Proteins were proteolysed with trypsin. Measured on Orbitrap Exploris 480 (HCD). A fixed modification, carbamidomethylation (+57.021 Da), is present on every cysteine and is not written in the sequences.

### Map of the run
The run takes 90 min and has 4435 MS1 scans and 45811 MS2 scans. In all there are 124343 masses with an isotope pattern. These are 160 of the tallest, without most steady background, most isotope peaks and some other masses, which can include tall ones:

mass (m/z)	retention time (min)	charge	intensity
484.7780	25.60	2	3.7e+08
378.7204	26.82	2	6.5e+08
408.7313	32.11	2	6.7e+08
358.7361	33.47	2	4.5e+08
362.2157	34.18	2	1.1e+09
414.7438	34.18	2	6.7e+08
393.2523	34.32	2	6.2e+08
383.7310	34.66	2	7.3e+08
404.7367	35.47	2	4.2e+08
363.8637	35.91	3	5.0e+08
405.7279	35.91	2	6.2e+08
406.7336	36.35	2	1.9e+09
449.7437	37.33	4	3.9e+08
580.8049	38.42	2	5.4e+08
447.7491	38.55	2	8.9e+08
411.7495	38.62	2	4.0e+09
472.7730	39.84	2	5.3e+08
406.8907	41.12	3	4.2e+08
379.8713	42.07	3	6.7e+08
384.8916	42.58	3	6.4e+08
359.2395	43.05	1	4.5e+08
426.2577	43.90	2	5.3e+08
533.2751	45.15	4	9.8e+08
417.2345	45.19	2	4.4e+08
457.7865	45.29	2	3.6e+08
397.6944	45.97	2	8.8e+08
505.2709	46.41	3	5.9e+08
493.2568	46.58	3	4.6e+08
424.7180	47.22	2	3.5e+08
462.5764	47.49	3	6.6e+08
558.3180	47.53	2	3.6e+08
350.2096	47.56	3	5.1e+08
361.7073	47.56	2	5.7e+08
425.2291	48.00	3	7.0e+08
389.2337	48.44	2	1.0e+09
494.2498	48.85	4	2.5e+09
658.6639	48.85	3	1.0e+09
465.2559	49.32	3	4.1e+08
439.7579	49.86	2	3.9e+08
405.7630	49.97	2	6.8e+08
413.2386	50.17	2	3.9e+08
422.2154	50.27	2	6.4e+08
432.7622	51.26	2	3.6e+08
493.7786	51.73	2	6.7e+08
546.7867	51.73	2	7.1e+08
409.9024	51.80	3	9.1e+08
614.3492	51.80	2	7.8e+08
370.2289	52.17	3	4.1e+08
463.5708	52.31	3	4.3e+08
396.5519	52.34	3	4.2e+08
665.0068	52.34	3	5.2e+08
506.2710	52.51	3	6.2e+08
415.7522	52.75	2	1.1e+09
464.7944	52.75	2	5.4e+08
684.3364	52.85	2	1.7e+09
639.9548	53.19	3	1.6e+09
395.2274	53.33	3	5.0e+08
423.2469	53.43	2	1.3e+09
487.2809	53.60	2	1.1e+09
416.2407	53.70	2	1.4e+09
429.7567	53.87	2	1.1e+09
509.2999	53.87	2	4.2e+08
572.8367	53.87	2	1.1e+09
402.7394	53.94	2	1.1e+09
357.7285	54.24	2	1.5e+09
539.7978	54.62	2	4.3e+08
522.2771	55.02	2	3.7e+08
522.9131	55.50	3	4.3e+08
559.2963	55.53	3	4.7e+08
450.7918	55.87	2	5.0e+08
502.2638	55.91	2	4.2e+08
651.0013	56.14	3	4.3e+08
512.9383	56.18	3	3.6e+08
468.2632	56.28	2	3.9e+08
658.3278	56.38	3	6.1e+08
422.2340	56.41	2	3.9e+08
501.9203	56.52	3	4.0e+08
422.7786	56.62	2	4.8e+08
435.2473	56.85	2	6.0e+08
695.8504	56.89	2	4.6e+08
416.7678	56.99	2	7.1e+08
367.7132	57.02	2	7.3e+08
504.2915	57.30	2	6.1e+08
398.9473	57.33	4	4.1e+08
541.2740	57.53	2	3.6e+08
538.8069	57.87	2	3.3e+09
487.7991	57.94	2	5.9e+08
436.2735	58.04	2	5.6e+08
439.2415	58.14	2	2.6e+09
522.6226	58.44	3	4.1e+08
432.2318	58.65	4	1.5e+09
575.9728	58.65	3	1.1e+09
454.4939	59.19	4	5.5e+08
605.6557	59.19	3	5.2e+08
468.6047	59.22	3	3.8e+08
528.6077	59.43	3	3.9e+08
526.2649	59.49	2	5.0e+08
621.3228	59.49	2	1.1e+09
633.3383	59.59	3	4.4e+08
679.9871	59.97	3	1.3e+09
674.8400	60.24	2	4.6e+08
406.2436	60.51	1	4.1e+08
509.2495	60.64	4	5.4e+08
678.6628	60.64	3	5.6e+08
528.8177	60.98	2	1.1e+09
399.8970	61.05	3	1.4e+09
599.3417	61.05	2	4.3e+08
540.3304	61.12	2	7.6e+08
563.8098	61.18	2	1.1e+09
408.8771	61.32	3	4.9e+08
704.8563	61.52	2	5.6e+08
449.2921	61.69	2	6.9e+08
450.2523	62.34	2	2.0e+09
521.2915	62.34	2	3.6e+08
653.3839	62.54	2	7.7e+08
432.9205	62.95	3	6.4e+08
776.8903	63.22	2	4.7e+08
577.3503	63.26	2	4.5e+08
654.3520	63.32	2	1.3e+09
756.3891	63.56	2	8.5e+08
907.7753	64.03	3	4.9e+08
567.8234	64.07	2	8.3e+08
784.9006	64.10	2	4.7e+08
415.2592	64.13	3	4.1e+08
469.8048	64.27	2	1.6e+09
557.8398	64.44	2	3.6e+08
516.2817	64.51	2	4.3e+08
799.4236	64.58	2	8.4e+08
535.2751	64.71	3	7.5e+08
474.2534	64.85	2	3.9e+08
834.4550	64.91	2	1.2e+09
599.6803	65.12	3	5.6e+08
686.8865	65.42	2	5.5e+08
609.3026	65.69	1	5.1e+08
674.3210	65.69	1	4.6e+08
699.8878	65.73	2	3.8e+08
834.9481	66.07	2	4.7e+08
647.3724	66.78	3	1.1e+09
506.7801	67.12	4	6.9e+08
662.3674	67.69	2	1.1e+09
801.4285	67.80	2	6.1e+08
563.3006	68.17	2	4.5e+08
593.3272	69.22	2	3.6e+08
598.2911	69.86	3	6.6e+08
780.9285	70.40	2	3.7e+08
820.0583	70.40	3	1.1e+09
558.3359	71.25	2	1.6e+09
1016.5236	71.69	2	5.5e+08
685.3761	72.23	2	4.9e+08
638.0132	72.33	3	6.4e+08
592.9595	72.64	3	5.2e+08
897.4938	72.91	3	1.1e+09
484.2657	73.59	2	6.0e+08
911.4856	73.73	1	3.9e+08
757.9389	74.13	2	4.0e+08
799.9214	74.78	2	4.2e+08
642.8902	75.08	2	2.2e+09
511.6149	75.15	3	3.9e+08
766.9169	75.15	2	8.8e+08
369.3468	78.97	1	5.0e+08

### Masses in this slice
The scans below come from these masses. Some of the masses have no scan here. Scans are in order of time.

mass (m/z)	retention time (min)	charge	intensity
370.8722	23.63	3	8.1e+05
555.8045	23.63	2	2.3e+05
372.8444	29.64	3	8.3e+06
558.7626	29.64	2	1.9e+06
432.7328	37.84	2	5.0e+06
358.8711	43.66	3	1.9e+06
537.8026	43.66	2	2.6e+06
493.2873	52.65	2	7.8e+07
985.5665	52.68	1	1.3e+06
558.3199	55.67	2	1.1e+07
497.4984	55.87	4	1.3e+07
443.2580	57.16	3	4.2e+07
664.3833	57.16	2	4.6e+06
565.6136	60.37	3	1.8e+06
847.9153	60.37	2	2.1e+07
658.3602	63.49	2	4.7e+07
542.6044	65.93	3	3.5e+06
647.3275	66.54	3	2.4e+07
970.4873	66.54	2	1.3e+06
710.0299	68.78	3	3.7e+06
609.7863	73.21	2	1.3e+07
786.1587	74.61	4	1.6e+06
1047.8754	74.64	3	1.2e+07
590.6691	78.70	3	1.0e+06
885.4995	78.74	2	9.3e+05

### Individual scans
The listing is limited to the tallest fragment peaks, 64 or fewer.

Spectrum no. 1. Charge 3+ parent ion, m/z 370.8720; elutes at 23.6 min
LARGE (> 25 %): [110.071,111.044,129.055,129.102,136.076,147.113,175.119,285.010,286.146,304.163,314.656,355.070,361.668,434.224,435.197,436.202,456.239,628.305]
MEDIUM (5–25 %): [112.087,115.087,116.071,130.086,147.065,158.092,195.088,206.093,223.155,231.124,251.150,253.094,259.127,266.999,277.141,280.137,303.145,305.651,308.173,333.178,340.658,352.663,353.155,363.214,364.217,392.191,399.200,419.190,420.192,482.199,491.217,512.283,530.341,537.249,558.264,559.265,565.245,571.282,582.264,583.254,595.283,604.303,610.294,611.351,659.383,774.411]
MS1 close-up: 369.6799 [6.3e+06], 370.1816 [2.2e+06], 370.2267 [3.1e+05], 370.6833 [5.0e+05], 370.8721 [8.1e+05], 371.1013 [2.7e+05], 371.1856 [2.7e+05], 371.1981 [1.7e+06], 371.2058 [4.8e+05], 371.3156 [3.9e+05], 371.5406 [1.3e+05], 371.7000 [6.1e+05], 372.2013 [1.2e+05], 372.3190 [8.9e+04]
Peaks accounted for:
m/z 147.113: y1
m/z 530.341: y4
m/z 659.383: y5
m/z 774.411: y6
m/z 456.239: y7(2+)
m/z 129.102: y1-18
m/z 130.086: y1-17
m/z 435.197: b4-17
m/z 110.071: H immonium
m/z 112.087: R-17 immonium
ID: AKHDENIRK
Confidence: almost certain

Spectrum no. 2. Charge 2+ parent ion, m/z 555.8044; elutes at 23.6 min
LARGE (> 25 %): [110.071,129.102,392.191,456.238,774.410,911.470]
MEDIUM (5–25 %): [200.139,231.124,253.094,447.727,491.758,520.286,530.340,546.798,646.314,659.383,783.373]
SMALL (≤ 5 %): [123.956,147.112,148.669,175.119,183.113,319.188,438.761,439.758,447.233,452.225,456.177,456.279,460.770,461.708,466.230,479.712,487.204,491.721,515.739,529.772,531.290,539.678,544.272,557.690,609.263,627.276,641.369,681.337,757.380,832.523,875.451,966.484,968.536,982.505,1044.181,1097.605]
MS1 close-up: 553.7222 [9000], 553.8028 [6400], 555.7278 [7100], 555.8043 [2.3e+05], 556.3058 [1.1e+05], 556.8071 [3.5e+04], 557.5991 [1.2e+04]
The same neutral mass as scan 1, in a different charge state and at about the same time. The peaks in common include that scan's y1, y4, y5, y6 and y7(2+).
Peaks accounted for:
m/z 147.112: y1
m/z 530.340: y4
m/z 659.383: y5
m/z 774.410: y6
m/z 911.470: y7
m/z 456.238: y7(2+)
m/z 520.286: y8(2+)
m/z 200.139: b2
m/z 452.225: b4
m/z 129.102: y1-18
m/z 641.369: y5-18
m/z 757.380: y6-17
m/z 447.233: y7-18(2+)
m/z 447.727: y7-17(2+)
m/z 183.113: b2-17
m/z 319.188: b3-18
m/z 546.798: prec-18(2+)
m/z 253.094: internal HD
m/z 110.071: H immonium
ID: AKHDENIRK
Confidence: almost certain

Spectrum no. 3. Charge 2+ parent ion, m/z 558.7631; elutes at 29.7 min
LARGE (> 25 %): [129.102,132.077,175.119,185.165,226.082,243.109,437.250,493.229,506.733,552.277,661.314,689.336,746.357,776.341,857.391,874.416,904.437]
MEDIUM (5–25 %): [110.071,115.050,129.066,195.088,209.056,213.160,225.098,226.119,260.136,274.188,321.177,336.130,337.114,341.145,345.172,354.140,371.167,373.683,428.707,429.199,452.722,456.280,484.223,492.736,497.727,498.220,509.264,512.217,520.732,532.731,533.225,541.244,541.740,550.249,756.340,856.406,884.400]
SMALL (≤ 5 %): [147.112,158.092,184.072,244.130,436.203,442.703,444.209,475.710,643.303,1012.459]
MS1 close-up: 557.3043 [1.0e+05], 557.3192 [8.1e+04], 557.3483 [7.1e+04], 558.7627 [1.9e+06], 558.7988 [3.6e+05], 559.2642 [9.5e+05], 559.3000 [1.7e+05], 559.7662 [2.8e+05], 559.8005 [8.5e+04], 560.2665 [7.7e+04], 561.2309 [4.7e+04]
Peaks accounted for:
m/z 175.119: y1
m/z 274.188: y2
m/z 437.250: y3
m/z 552.277: y4
m/z 689.336: y5
m/z 345.172: y5(2+)
m/z 746.357: y6
m/z 373.683: y6(2+)
m/z 874.416: y7
m/z 243.109: b2
m/z 371.167: b3
m/z 158.092: y1-17
m/z 856.406: y7-18
m/z 857.391: y7-17
m/z 428.707: y7-18(2+)
m/z 429.199: y7-17(2+)
m/z 492.736: y8-18(2+)
m/z 493.229: y8-17(2+)
m/z 225.098: b2-18
m/z 226.082: b2-17
m/z 354.140: b3-17
m/z 550.249: prec-17(2+)
m/z 195.088: internal GH
m/z 110.071: H immonium
ID: NQQGHDYVR
Confidence: almost certain

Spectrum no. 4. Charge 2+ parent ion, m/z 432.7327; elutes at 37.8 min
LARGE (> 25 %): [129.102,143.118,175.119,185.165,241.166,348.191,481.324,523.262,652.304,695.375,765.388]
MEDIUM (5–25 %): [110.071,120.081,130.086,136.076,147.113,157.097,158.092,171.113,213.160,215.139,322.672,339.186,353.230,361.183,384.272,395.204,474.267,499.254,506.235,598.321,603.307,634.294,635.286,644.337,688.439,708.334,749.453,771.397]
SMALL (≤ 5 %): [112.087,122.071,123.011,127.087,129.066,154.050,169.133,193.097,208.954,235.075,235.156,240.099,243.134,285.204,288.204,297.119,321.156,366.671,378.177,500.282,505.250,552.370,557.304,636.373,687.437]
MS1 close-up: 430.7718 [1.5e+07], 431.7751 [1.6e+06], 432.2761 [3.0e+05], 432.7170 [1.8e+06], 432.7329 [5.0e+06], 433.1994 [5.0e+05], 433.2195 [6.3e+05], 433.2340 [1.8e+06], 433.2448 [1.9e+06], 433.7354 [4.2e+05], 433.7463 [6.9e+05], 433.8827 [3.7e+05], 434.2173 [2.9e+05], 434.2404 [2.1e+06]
Peaks accounted for:
m/z 175.119: y1
m/z 395.204: y3
m/z 523.262: y4
m/z 652.304: y5
m/z 765.388: y6
m/z 213.160: b2
m/z 158.092: y1-17
m/z 321.156: y2-17
m/z 378.177: y3-17
m/z 505.250: y4-18
m/z 506.235: y4-17
m/z 634.294: y5-18
m/z 185.165: a2
m/z 112.087: R-17 immonium
m/z 136.076: Y immonium
ID: VLEQGYR
Confidence: almost certain

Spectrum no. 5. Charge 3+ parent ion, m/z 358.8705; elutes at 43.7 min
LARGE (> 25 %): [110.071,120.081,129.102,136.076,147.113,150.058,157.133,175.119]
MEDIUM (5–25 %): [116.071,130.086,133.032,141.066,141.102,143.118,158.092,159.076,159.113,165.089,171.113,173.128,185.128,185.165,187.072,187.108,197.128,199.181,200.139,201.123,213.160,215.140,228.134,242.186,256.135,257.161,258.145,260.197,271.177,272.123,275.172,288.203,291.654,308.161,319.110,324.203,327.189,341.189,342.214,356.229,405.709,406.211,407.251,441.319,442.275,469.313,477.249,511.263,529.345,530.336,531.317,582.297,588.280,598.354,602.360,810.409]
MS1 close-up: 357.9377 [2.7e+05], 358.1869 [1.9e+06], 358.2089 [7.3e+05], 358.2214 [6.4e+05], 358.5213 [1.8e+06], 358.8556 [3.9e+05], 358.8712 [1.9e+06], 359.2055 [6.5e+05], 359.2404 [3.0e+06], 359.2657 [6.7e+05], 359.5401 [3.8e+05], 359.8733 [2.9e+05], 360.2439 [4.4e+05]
Peaks accounted for:
m/z 147.113: y1
m/z 275.172: y2
m/z 406.211: y3
m/z 477.249: y4
m/z 242.186: b2
m/z 356.229: b4
m/z 469.313: b5
m/z 598.354: b6
m/z 129.102: y1-18
m/z 130.086: y1-17
m/z 257.161: y2-18
m/z 258.145: y2-17
m/z 588.280: y5-18
m/z 141.102: b3-18(2+)
m/z 441.319: a5
ID: KLGGLEAMQK
Confidence: almost certain

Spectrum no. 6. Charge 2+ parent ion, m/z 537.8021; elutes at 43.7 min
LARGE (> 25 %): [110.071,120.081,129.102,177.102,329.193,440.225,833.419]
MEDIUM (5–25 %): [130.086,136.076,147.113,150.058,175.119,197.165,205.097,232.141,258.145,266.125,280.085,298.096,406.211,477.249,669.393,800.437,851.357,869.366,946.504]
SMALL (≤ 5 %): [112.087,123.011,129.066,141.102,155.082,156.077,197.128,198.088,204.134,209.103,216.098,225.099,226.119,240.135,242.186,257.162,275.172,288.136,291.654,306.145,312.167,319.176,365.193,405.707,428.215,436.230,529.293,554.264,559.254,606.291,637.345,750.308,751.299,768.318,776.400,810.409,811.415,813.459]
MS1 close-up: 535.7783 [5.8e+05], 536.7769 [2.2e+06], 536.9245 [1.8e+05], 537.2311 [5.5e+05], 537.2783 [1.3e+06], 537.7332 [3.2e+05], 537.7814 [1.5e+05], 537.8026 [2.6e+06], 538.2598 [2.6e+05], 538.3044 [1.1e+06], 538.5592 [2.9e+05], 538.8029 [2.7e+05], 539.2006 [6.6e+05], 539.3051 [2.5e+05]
The same neutral mass as scan 5, in a different charge state and at about the same time. The peaks in common include scan 5's b2, y1, y2, y3 and y4.
Peaks accounted for:
m/z 147.113: y1
m/z 275.172: y2
m/z 406.211: y3
m/z 477.249: y4
m/z 606.291: y5
m/z 776.400: y7
m/z 833.419: y8
m/z 946.504: y9
m/z 242.186: b2
m/z 669.393: b7
m/z 800.437: b8
m/z 129.102: y1-18
m/z 130.086: y1-17
m/z 257.162: y2-18
m/z 258.145: y2-17
m/z 529.293: prec-17(2+)
ID: KLGGLEAMQK
Confidence: almost certain

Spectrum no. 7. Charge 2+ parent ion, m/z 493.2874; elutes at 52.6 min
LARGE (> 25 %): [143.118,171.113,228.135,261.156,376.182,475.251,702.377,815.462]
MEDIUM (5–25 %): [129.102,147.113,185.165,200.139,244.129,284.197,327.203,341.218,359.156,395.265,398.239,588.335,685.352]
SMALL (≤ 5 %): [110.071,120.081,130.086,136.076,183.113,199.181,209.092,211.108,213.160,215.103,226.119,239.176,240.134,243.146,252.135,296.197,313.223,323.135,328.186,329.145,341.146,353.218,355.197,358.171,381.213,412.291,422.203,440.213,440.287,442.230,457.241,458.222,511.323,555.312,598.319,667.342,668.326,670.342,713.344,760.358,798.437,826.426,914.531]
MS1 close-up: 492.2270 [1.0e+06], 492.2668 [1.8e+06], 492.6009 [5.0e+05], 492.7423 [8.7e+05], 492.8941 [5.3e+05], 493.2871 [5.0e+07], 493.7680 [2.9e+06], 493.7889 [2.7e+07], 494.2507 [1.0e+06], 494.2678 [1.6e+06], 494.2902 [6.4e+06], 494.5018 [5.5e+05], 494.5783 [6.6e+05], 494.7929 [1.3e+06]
Peaks accounted for:
m/z 147.113: y1
m/z 261.156: y2
m/z 376.182: y3
m/z 475.251: y4
m/z 588.335: y5
m/z 702.377: y6
m/z 815.462: y7
m/z 914.531: y8
m/z 171.113: b2
m/z 284.197: b3
m/z 398.239: b4
m/z 511.323: b5
m/z 129.102: y1-18
m/z 130.086: y1-17
m/z 243.146: y2-18
m/z 244.129: y2-17
m/z 358.171: y3-18
m/z 359.156: y3-17
m/z 457.241: y4-18
m/z 458.222: y4-17
m/z 685.352: y6-17
m/z 798.437: y7-17
m/z 381.213: b4-17
m/z 143.118: a2
m/z 185.165: internal VL-28
m/z 200.139: internal LN-28
m/z 213.160: internal VL
m/z 215.103: internal VD
m/z 228.135: internal LN
m/z 327.203: internal VLN
m/z 328.186: internal IVD
m/z 329.145: internal VDN
m/z 341.218: internal LNI
m/z 440.287: internal VLNI
m/z 442.230: internal NIVD
ID: AVLNIVDNK
Confidence: almost certain

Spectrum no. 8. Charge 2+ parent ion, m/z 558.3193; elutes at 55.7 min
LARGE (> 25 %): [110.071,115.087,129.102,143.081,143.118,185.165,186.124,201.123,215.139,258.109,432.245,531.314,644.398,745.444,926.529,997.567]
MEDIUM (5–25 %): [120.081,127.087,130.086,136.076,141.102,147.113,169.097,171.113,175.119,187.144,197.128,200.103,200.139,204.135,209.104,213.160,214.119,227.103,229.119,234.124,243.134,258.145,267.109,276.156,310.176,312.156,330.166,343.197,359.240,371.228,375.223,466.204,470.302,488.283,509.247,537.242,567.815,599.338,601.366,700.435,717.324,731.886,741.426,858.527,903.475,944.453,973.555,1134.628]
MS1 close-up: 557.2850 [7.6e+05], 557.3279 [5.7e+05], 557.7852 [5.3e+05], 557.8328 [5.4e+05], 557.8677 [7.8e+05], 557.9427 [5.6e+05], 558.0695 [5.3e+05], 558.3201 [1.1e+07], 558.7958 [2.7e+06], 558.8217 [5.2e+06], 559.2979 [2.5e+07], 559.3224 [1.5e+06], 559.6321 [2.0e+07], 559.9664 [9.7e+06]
Peaks accounted for:
m/z 147.113: y1
m/z 276.156: y2
m/z 375.223: y3
m/z 432.245: y4
m/z 531.314: y5
m/z 644.398: y6
m/z 745.444: y7
m/z 858.527: y8
m/z 973.555: y9
m/z 143.081: b2
m/z 258.109: b3
m/z 129.102: y1-18
m/z 130.086: y1-17
m/z 258.145: y2-18
m/z 115.087: a2
m/z 312.156: internal DIT-18
m/z 330.166: internal DIT
m/z 371.228: internal TLVG
ID: AADITLVGVEK
Confidence: almost certain

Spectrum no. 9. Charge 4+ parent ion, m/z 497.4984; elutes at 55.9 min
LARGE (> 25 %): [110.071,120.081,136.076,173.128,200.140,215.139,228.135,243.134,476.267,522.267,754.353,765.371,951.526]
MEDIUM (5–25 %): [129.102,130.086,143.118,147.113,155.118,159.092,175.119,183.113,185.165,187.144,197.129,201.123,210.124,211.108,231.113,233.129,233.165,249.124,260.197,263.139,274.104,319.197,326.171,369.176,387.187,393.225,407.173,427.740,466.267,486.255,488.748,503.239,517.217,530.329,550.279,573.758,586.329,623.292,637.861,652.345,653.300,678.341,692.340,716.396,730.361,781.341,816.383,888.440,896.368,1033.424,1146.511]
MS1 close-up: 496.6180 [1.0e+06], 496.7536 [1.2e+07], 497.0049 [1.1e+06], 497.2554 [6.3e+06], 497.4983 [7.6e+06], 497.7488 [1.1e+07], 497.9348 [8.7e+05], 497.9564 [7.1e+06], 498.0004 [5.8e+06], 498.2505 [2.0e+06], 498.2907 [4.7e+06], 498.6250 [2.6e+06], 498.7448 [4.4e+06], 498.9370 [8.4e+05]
Peaks accounted for:
m/z 781.341: y8
m/z 896.368: y9
m/z 1033.424: y10
m/z 517.217: y10(2+)
m/z 1146.511: y11
m/z 573.758: y11(2+)
m/z 623.292: y12(2+)
m/z 730.361: y14(2+)
m/z 816.383: y16(2+)
m/z 243.134: b2
m/z 215.139: a2
m/z 274.104: internal GDT
m/z 387.187: internal IGDT
m/z 110.071: H immonium
ID: IEIGDTLVIHDTGAHGHAM
Confidence: highly likely

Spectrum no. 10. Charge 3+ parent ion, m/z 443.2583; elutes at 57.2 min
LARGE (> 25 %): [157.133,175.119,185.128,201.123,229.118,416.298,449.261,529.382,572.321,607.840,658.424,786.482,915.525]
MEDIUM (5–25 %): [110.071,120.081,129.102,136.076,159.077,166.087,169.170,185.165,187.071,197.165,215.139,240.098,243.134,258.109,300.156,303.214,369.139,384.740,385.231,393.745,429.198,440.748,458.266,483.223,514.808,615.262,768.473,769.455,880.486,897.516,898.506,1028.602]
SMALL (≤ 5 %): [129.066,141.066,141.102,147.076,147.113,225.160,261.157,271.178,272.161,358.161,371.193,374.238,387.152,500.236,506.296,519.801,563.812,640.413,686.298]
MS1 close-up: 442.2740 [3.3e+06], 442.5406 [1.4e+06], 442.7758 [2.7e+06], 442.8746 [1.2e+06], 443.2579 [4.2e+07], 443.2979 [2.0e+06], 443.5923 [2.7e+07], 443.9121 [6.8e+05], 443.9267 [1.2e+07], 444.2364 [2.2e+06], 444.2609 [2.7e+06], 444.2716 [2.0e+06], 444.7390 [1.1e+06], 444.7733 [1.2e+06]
Peaks accounted for:
m/z 175.119: y1
m/z 303.214: y2
m/z 416.298: y3
m/z 529.382: y4
m/z 658.424: y5
m/z 786.482: y6
m/z 393.745: y6(2+)
m/z 915.525: y7
m/z 458.266: y7(2+)
m/z 1028.602: y8
m/z 514.808: y8(2+)
m/z 572.321: y9(2+)
m/z 607.840: y10(2+)
m/z 185.128: b2
m/z 300.156: b3
m/z 640.413: y5-18
m/z 768.473: y6-18
m/z 769.455: y6-17
m/z 384.740: y6-18(2+)
m/z 385.231: y6-17(2+)
m/z 897.516: y7-18
m/z 898.506: y7-17
m/z 449.261: y7-18(2+)
m/z 506.296: y8-17(2+)
m/z 563.812: y9-17(2+)
m/z 157.133: a2
m/z 272.161: a3
m/z 159.077: internal AD-28
m/z 187.071: internal AD
m/z 201.123: internal DI-28
m/z 215.139: internal IE-28
m/z 229.118: internal DI
m/z 240.098: internal EQ-18
m/z 243.134: internal IE
m/z 258.109: internal EQ
m/z 358.161: internal DIE
m/z 369.139: internal EQE-18
m/z 371.193: internal IEQ
m/z 387.152: internal EQE
m/z 429.198: internal ADIE
m/z 500.236: internal IEQE
ID: LADIEQEILKR
Confidence: almost certain

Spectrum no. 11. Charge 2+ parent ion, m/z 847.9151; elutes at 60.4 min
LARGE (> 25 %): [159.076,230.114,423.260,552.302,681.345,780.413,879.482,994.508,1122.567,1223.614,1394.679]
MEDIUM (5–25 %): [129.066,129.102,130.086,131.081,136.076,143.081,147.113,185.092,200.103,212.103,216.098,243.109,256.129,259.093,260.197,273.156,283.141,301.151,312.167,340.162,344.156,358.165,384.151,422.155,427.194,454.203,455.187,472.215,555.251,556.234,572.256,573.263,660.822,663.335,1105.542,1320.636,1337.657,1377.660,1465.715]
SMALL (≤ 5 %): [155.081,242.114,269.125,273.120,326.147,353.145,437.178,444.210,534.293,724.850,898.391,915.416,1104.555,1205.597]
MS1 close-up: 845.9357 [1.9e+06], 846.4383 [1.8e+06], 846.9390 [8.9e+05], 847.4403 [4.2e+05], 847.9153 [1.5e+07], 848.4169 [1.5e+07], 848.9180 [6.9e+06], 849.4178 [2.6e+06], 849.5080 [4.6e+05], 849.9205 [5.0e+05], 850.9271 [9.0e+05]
Peaks accounted for:
m/z 147.113: y1
m/z 260.197: y2
m/z 423.260: y3
m/z 552.302: y4
m/z 681.345: y5
m/z 780.413: y6
m/z 879.482: y7
m/z 994.508: y8
m/z 1122.567: y9
m/z 1223.614: y10
m/z 1337.657: y11
m/z 1394.679: y12
m/z 1465.715: y13
m/z 159.076: b2
m/z 230.114: b3
m/z 301.151: b4
m/z 472.215: b6
m/z 573.263: b7
m/z 915.416: b10
m/z 129.102: y1-18
m/z 130.086: y1-17
m/z 534.293: y4-18
m/z 663.335: y5-18
m/z 1104.555: y9-18
m/z 1105.542: y9-17
m/z 1205.597: y10-18
m/z 1320.636: y11-17
m/z 660.822: y11-17(2+)
m/z 1377.660: y12-17
m/z 724.850: y13-17(2+)
m/z 212.103: b3-18
m/z 283.141: b4-18
m/z 340.162: b5-18
m/z 454.203: b6-18
m/z 455.187: b6-17
m/z 555.251: b7-18
m/z 556.234: b7-17
m/z 898.391: b10-17
m/z 131.081: a2
m/z 273.156: a4
m/z 129.066: internal GA
m/z 143.081: internal AA
m/z 200.103: internal GAA
m/z 216.098: internal NT
m/z 243.109: internal AGN
m/z 259.093: internal EE
m/z 273.120: internal GNT
m/z 326.147: internal NTQ-18
m/z 344.156: internal NTQ
m/z 422.155: internal EEY
m/z 444.210: internal TQDV
m/z 136.076: Y immonium
ID: TGAAGNTQDVVEEYLK
Confidence: almost certain

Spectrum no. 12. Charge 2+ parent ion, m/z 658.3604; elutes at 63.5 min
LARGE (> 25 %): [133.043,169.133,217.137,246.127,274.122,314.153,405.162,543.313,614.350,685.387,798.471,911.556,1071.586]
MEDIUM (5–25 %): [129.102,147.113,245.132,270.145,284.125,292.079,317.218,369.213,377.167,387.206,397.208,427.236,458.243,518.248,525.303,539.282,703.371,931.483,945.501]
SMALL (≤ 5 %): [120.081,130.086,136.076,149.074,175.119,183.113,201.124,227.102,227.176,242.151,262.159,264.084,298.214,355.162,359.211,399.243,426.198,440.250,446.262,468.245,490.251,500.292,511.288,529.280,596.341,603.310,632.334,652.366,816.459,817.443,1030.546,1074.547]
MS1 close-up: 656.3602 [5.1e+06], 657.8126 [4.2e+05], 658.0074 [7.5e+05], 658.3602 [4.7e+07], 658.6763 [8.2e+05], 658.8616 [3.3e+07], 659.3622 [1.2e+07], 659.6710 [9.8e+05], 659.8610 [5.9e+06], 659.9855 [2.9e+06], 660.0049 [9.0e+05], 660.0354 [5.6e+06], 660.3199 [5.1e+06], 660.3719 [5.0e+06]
Peaks accounted for:
m/z 147.113: y1
m/z 317.218: y3
m/z 446.262: y4
m/z 543.313: y5
m/z 614.350: y6
m/z 685.387: y7
m/z 798.471: y8
m/z 911.556: y9
m/z 1071.586: y10
m/z 245.132: b2
m/z 405.162: b3
m/z 518.248: b4
m/z 129.102: y1-18
m/z 130.086: y1-17
m/z 525.303: y5-18
m/z 596.341: y6-18
m/z 217.137: a2
m/z 377.167: a3
m/z 490.251: a4
m/z 227.102: internal PE
m/z 227.176: internal LI
m/z 246.127: internal CL-28
m/z 264.084: internal MC-28
m/z 274.122: internal CL
m/z 284.125: internal PEG
m/z 292.079: internal MC
m/z 298.214: internal LIA
m/z 355.162: internal APEG
m/z 387.206: internal CLI
m/z 397.208: internal PEGI
m/z 458.243: internal CLIA
m/z 133.043: C(cam) immonium
ID: LMCLIAAPEGIK
Confidence: almost certain
Likely interfering peptide: SSLVNTLLGEER (2+), giving y1 175.119, y5 603.310, y7 817.443, y8 931.483, y9 1030.546

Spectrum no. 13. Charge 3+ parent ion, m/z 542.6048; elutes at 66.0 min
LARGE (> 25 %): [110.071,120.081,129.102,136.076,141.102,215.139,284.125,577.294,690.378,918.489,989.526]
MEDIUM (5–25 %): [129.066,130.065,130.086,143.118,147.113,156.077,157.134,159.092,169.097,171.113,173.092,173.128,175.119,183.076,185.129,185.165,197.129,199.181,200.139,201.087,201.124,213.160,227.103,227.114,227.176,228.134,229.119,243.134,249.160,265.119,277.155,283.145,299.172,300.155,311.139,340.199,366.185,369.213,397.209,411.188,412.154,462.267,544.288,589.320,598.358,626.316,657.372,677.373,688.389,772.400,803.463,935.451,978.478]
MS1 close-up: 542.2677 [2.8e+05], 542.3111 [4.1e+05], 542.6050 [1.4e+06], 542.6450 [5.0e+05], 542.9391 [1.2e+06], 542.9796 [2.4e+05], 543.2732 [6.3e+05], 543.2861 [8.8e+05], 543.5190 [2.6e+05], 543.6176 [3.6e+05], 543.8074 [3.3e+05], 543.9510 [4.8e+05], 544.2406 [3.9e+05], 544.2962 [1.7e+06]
Peaks accounted for:
m/z 340.199: y3
m/z 677.373: y6
m/z 978.478: y8
m/z 243.134: b2
m/z 185.129: y2-18
m/z 215.139: a2
m/z 110.071: H immonium
m/z 136.076: Y immonium
m/z 159.092: W immonium
ID: EILYEDWSHIHAL
Confidence: about even

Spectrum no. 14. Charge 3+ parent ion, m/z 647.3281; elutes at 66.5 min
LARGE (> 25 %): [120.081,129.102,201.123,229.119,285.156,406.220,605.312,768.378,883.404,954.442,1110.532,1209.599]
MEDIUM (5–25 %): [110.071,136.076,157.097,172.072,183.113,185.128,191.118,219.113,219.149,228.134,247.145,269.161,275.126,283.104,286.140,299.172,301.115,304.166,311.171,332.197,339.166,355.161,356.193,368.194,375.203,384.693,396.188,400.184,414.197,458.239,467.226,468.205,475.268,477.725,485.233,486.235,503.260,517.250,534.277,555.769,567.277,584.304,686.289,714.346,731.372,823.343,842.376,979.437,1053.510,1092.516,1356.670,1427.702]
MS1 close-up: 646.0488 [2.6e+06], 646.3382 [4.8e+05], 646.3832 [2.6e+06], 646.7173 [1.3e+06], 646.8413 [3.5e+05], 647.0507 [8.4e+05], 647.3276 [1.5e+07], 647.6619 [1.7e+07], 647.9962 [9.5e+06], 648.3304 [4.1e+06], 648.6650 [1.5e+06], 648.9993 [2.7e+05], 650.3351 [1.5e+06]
Peaks accounted for:
m/z 269.161: y2
m/z 406.220: y3
m/z 534.277: y4
m/z 605.312: y5
m/z 768.378: y6
m/z 384.693: y6(2+)
m/z 883.404: y7
m/z 954.442: y8
m/z 477.725: y8(2+)
m/z 1053.510: y9
m/z 1110.532: y10
m/z 555.769: y10(2+)
m/z 1209.599: y11
m/z 1356.670: y12
m/z 1427.702: y13
m/z 229.119: b2
m/z 286.140: b3
m/z 400.184: b4
m/z 584.304: b6
m/z 731.372: b7
m/z 517.250: y4-17
m/z 1092.516: y10-18
m/z 567.277: b6-17
m/z 201.123: a2
m/z 129.102: internal VG-28
m/z 157.097: internal VG
m/z 172.072: internal GN
m/z 185.128: internal LA
m/z 191.118: internal AF-28
m/z 219.113: internal AF
m/z 219.149: internal FV-28
m/z 228.134: internal NL
m/z 247.145: internal FV
m/z 275.126: internal HH
m/z 283.104: internal EGN-18
m/z 285.156: internal GNL
m/z 299.172: internal NLA
m/z 301.115: internal EGN
m/z 304.166: internal FVG
m/z 332.197: internal LAF
m/z 356.193: internal GNLA
m/z 375.203: internal AFVG
m/z 414.197: internal EGNL
m/z 110.071: H immonium
m/z 120.081: F immonium
m/z 136.076: Y immonium
ID: VEGNLAFVGVADYAQHHL
Confidence: almost certain

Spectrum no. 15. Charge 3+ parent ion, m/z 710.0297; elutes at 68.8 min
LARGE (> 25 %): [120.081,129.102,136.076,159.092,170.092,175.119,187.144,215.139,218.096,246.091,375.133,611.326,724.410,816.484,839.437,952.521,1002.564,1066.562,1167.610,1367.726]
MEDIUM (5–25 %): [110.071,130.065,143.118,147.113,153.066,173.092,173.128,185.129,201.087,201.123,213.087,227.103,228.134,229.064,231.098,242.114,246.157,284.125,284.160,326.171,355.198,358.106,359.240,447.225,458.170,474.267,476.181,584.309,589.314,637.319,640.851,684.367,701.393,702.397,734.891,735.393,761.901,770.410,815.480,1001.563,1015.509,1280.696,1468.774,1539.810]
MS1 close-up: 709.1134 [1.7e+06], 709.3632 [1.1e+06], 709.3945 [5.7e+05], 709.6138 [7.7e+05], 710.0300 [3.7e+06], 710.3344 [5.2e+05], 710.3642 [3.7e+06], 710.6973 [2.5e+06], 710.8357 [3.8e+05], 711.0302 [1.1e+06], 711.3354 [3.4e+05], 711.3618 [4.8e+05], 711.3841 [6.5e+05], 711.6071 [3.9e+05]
Peaks accounted for:
m/z 175.119: y1
m/z 246.157: y2
m/z 359.240: y3
m/z 474.267: y4
m/z 611.326: y5
m/z 724.410: y6
m/z 839.437: y7
m/z 952.521: y8
m/z 1066.562: y9
m/z 1167.610: y10
m/z 584.309: y10(2+)
m/z 1280.696: y11
m/z 640.851: y11(2+)
m/z 1367.726: y12
m/z 684.367: y12(2+)
m/z 1468.774: y13
m/z 734.891: y13(2+)
m/z 1539.810: y14
m/z 770.410: y14(2+)
m/z 246.091: b2
m/z 375.133: b3
m/z 476.181: b4
m/z 761.901: y14-17(2+)
m/z 229.064: b2-17
m/z 358.106: b3-17
m/z 458.170: b4-18
m/z 218.096: a2
m/z 173.092: internal AT
m/z 173.128: internal SI-28
m/z 185.129: internal IA
m/z 187.144: internal TI-28
m/z 201.123: internal SI
m/z 213.087: internal ET-18
m/z 215.139: internal TI
m/z 228.134: internal NL
m/z 231.098: internal ET
m/z 110.071: H immonium
m/z 735.393: y13(2+) isotope
ID: NMETIATSITNLDIHDIAR
Confidence: almost certain

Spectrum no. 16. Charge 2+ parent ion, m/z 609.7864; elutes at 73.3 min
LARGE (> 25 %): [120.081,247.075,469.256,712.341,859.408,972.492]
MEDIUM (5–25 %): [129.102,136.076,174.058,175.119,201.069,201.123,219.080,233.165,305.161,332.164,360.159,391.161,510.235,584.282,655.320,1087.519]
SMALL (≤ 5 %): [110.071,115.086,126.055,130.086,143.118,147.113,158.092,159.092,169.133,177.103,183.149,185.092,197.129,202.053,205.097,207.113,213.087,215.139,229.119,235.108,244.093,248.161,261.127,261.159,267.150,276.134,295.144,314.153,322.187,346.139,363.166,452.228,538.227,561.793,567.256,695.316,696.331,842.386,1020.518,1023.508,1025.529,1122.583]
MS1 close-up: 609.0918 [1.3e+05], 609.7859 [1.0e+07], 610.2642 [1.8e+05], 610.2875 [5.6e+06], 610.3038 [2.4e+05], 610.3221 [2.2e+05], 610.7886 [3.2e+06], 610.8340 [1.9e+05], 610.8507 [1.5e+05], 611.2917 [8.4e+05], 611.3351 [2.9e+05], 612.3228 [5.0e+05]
Peaks accounted for:
m/z 175.119: y1
m/z 322.187: y2
m/z 469.256: y3
m/z 584.282: y4
m/z 655.320: y5
m/z 712.341: y6
m/z 859.408: y7
m/z 972.492: y8
m/z 1087.519: y9
m/z 247.075: b2
m/z 360.159: b3
m/z 158.092: y1-17
m/z 305.161: y2-17
m/z 452.228: y3-17
m/z 567.256: y4-17
m/z 695.316: y6-17
m/z 842.386: y7-17
m/z 219.080: a2
m/z 332.164: a3
m/z 177.103: internal FG-28
m/z 201.123: internal DI-28
m/z 205.097: internal FG
m/z 229.119: internal DI
m/z 233.165: internal IF-28
m/z 244.093: internal GAD
m/z 261.159: internal IF
m/z 267.150: internal FF-28
m/z 276.134: internal FGA
m/z 295.144: internal FF
m/z 391.161: internal FGAD
m/z 120.081: F immonium
ID: MDIFGADFFR
Confidence: almost certain

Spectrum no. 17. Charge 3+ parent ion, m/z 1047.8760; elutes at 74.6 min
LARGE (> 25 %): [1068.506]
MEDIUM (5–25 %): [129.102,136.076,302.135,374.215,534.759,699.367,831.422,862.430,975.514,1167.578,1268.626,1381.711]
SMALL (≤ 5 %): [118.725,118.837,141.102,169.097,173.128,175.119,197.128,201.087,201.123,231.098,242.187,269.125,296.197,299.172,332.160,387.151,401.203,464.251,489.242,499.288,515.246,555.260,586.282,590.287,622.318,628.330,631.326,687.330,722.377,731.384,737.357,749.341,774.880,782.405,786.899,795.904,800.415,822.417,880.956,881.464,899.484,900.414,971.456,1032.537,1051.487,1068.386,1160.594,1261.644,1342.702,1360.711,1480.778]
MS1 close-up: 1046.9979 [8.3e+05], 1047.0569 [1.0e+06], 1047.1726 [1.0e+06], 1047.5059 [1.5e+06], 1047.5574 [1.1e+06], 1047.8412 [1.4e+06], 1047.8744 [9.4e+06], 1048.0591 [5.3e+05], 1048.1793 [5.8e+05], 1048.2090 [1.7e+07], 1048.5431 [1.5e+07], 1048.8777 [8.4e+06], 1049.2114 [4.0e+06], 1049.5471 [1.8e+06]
Peaks accounted for:
m/z 175.119: y1
m/z 374.215: y3
m/z 489.242: y4
m/z 590.287: y5
m/z 737.357: y6
m/z 900.414: y7
m/z 971.456: y8
m/z 1068.506: y9
m/z 534.759: y9(2+)
m/z 1167.578: y10
m/z 1268.626: y11
m/z 1381.711: y12
m/z 1480.778: y13
m/z 242.187: b2
m/z 499.288: b5
m/z 628.330: b6
m/z 699.367: b7
m/z 862.430: b8
m/z 975.514: b9
m/z 1032.537: b10
m/z 1160.594: b11
m/z 1261.644: b12
m/z 631.326: b12(2+)
m/z 1360.711: b13
m/z 731.384: b14(2+)
m/z 795.904: b15(2+)
m/z 831.422: b16(2+)
m/z 880.956: b17(2+)
m/z 1051.487: y9-17
m/z 296.197: b3-17
m/z 622.318: b12-18(2+)
m/z 1342.702: b13-18
m/z 722.377: b14-18(2+)
m/z 786.899: b15-18(2+)
m/z 822.417: b16-18(2+)
m/z 141.102: internal PA-28
m/z 169.097: internal PA
m/z 173.128: internal TV-28
m/z 197.128: internal VP
m/z 201.087: internal AE
m/z 201.123: internal TV
m/z 231.098: internal TE
m/z 299.172: internal LGQ
m/z 302.135: internal TEA
m/z 332.160: internal PAY
m/z 387.151: internal ADAE
m/z 401.203: internal VTEA
m/z 136.076: Y immonium
m/z 881.464: b17(2+) isotope
ID: LKADAEAYLGQTVTEAVITVPAYFTDAQR
Confidence: almost certain

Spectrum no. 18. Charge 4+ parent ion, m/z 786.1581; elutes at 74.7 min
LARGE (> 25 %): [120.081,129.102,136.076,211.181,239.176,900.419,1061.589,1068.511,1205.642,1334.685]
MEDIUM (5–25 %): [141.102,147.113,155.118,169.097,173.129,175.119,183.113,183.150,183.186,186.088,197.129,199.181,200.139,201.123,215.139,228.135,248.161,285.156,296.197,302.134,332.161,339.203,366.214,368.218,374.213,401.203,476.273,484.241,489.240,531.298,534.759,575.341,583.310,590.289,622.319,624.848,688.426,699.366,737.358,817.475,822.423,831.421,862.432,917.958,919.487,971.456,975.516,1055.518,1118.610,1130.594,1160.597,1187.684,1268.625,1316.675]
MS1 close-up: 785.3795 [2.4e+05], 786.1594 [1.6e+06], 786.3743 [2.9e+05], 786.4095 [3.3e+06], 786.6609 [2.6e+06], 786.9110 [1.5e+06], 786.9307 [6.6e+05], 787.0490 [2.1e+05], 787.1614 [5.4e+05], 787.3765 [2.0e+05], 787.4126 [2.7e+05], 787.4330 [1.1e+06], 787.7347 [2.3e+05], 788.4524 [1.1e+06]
The same neutral mass as scan 17, in a different charge state and at about the same time. Recurring here: that scan's y4, y5, y6, y7, y8, y9, y9(2+) and y11.
Peaks accounted for:
m/z 175.119: y1
m/z 374.213: y3
m/z 489.240: y4
m/z 590.289: y5
m/z 737.358: y6
m/z 900.419: y7
m/z 971.456: y8
m/z 1068.511: y9
m/z 534.759: y9(2+)
m/z 1268.625: y11
m/z 699.366: b7
m/z 862.432: b8
m/z 975.516: b9
m/z 1160.597: b11
m/z 831.421: b16(2+)
m/z 296.197: b3-17
m/z 622.319: b12-18(2+)
m/z 822.423: b16-18(2+)
m/z 141.102: internal PA-28
m/z 169.097: internal PA
m/z 173.129: internal TV-28
m/z 183.113: internal TV-18
m/z 186.088: internal GQ
m/z 197.129: internal VP
m/z 200.139: internal KA
m/z 201.123: internal TV
m/z 215.139: internal IT
m/z 302.134: internal TEA
m/z 332.161: internal PAY
m/z 401.203: internal VTEA
m/z 120.081: F immonium
m/z 136.076: Y immonium
ID: LKADAEAYLGQTVTEAVITVPAYFTDAQR
Confidence: almost certain

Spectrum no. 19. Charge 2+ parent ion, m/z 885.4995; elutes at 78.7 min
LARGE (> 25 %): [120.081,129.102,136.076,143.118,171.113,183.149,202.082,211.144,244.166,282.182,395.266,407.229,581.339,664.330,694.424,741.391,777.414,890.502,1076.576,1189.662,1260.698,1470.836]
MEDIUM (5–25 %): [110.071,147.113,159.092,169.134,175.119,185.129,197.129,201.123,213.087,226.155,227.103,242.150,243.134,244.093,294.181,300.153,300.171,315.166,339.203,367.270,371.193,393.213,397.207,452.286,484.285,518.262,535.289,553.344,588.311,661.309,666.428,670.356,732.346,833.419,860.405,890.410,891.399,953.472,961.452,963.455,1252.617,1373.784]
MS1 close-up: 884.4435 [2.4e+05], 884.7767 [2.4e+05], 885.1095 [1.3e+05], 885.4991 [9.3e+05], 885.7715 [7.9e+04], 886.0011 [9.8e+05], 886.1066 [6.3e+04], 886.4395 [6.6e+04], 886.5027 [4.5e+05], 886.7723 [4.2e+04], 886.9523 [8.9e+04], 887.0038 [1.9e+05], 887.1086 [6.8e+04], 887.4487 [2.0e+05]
Peaks accounted for:
m/z 147.113: y1
m/z 244.166: y2
m/z 407.229: y3
m/z 535.289: y4
m/z 664.330: y5
m/z 777.414: y6
m/z 890.502: y7
m/z 1076.576: y8
m/z 1189.662: y9
m/z 1260.698: y10
m/z 1373.784: y11
m/z 1470.836: y12
m/z 171.113: b2
m/z 300.153: b3
m/z 397.207: b4
m/z 129.102: y1-18
m/z 226.155: y2-18
m/z 518.262: y4-17
m/z 143.118: a2
m/z 183.149: internal PL-28
m/z 185.129: internal LA
m/z 211.144: internal PL
m/z 227.103: internal EP
m/z 243.134: internal LE
m/z 282.182: internal PLA
m/z 300.171: internal LW
m/z 371.193: internal LEQ
m/z 395.266: internal PLAL
m/z 694.424: internal PLALWI
m/z 136.076: Y immonium
m/z 159.092: W immonium
ID: GLEPLALWILEQYPK
Confidence: almost certain
Likely interfering peptide: SNIAQTLAEM(ox)GVTLMLAGNMGEGAVR (3+), giving y1 175.119, b2 202.082, b3 315.166, y6 588.311, y9 890.410, y10 961.452

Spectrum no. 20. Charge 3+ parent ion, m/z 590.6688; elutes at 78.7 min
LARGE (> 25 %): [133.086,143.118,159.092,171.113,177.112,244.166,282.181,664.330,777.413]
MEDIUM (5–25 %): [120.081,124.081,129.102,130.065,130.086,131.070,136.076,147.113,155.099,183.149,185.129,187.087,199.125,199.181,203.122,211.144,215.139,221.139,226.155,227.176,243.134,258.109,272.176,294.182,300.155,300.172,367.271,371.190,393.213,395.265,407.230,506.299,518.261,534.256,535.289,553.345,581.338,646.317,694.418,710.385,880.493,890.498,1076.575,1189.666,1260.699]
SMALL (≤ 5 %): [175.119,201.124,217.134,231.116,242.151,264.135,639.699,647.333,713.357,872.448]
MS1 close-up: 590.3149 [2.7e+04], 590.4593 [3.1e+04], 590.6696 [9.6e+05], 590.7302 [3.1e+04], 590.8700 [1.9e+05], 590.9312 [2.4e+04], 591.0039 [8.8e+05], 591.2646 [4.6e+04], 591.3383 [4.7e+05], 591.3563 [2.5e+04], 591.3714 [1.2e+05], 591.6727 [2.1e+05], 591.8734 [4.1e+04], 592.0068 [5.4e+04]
Same neutral mass as scan 19, at another charge and at about the same time. The peaks in common include scan 19's y3, y4, y5, y6, y7, y8, y9 and y10.
Peaks accounted for:
m/z 147.113: y1
m/z 244.166: y2
m/z 407.230: y3
m/z 535.289: y4
m/z 664.330: y5
m/z 777.413: y6
m/z 890.498: y7
m/z 1076.575: y8
m/z 1189.666: y9
m/z 1260.699: y10
m/z 171.113: b2
m/z 300.155: b3
m/z 694.418: b7
m/z 880.493: b8
m/z 129.102: y1-18
m/z 130.086: y1-17
m/z 226.155: y2-18
m/z 518.261: y4-17
m/z 646.317: y5-18
m/z 143.118: a2
m/z 183.149: internal PL-28
m/z 185.129: internal LA
m/z 199.181: internal IL-28
m/z 211.144: internal PL
m/z 215.139: internal LE-28
m/z 227.176: internal IL
m/z 243.134: internal LE
m/z 258.109: internal EQ
m/z 272.176: internal LW-28
m/z 282.181: internal PLA
m/z 300.172: internal LW
m/z 371.190: internal LEQ
m/z 395.265: internal PLAL
m/z 534.256: internal LEQY
m/z 136.076: Y immonium
m/z 159.092: W immonium
ID: GLEPLALWILEQYPK
Confidence: almost certain

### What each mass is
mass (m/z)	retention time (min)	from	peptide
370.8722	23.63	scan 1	AKHDENIRK
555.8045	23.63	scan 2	AKHDENIRK
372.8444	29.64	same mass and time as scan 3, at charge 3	NQQGHDYVR
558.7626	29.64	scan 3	NQQGHDYVR
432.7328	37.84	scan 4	VLEQGYR
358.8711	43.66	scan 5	KLGGLEAMQK
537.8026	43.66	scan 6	KLGGLEAMQK
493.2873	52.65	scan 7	AVLNIVDNK
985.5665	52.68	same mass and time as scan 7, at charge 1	AVLNIVDNK
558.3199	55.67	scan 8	AADITLVGVEK
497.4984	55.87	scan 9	IEIGDTLVIHDTGAHGHAM
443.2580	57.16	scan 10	LADIEQEILKR
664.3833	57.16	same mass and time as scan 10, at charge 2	LADIEQEILKR
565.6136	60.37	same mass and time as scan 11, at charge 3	TGAAGNTQDVVEEYLK
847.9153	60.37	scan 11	TGAAGNTQDVVEEYLK
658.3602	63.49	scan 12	LMCLIAAPEGIK
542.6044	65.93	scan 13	EILYEDWSHIHAL (only a guess)
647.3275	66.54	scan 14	VEGNLAFVGVADYAQHHL
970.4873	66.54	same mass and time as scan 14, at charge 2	VEGNLAFVGVADYAQHHL
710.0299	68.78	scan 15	NMETIATSITNLDIHDIAR
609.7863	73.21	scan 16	MDIFGADFFR
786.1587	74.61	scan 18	LKADAEAYLGQTVTEAVITVPAYFTDAQR
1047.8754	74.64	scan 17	LKADAEAYLGQTVTEAVITVPAYFTDAQR
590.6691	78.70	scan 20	GLEPLALWILEQYPK
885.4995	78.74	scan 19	GLEPLALWILEQYPK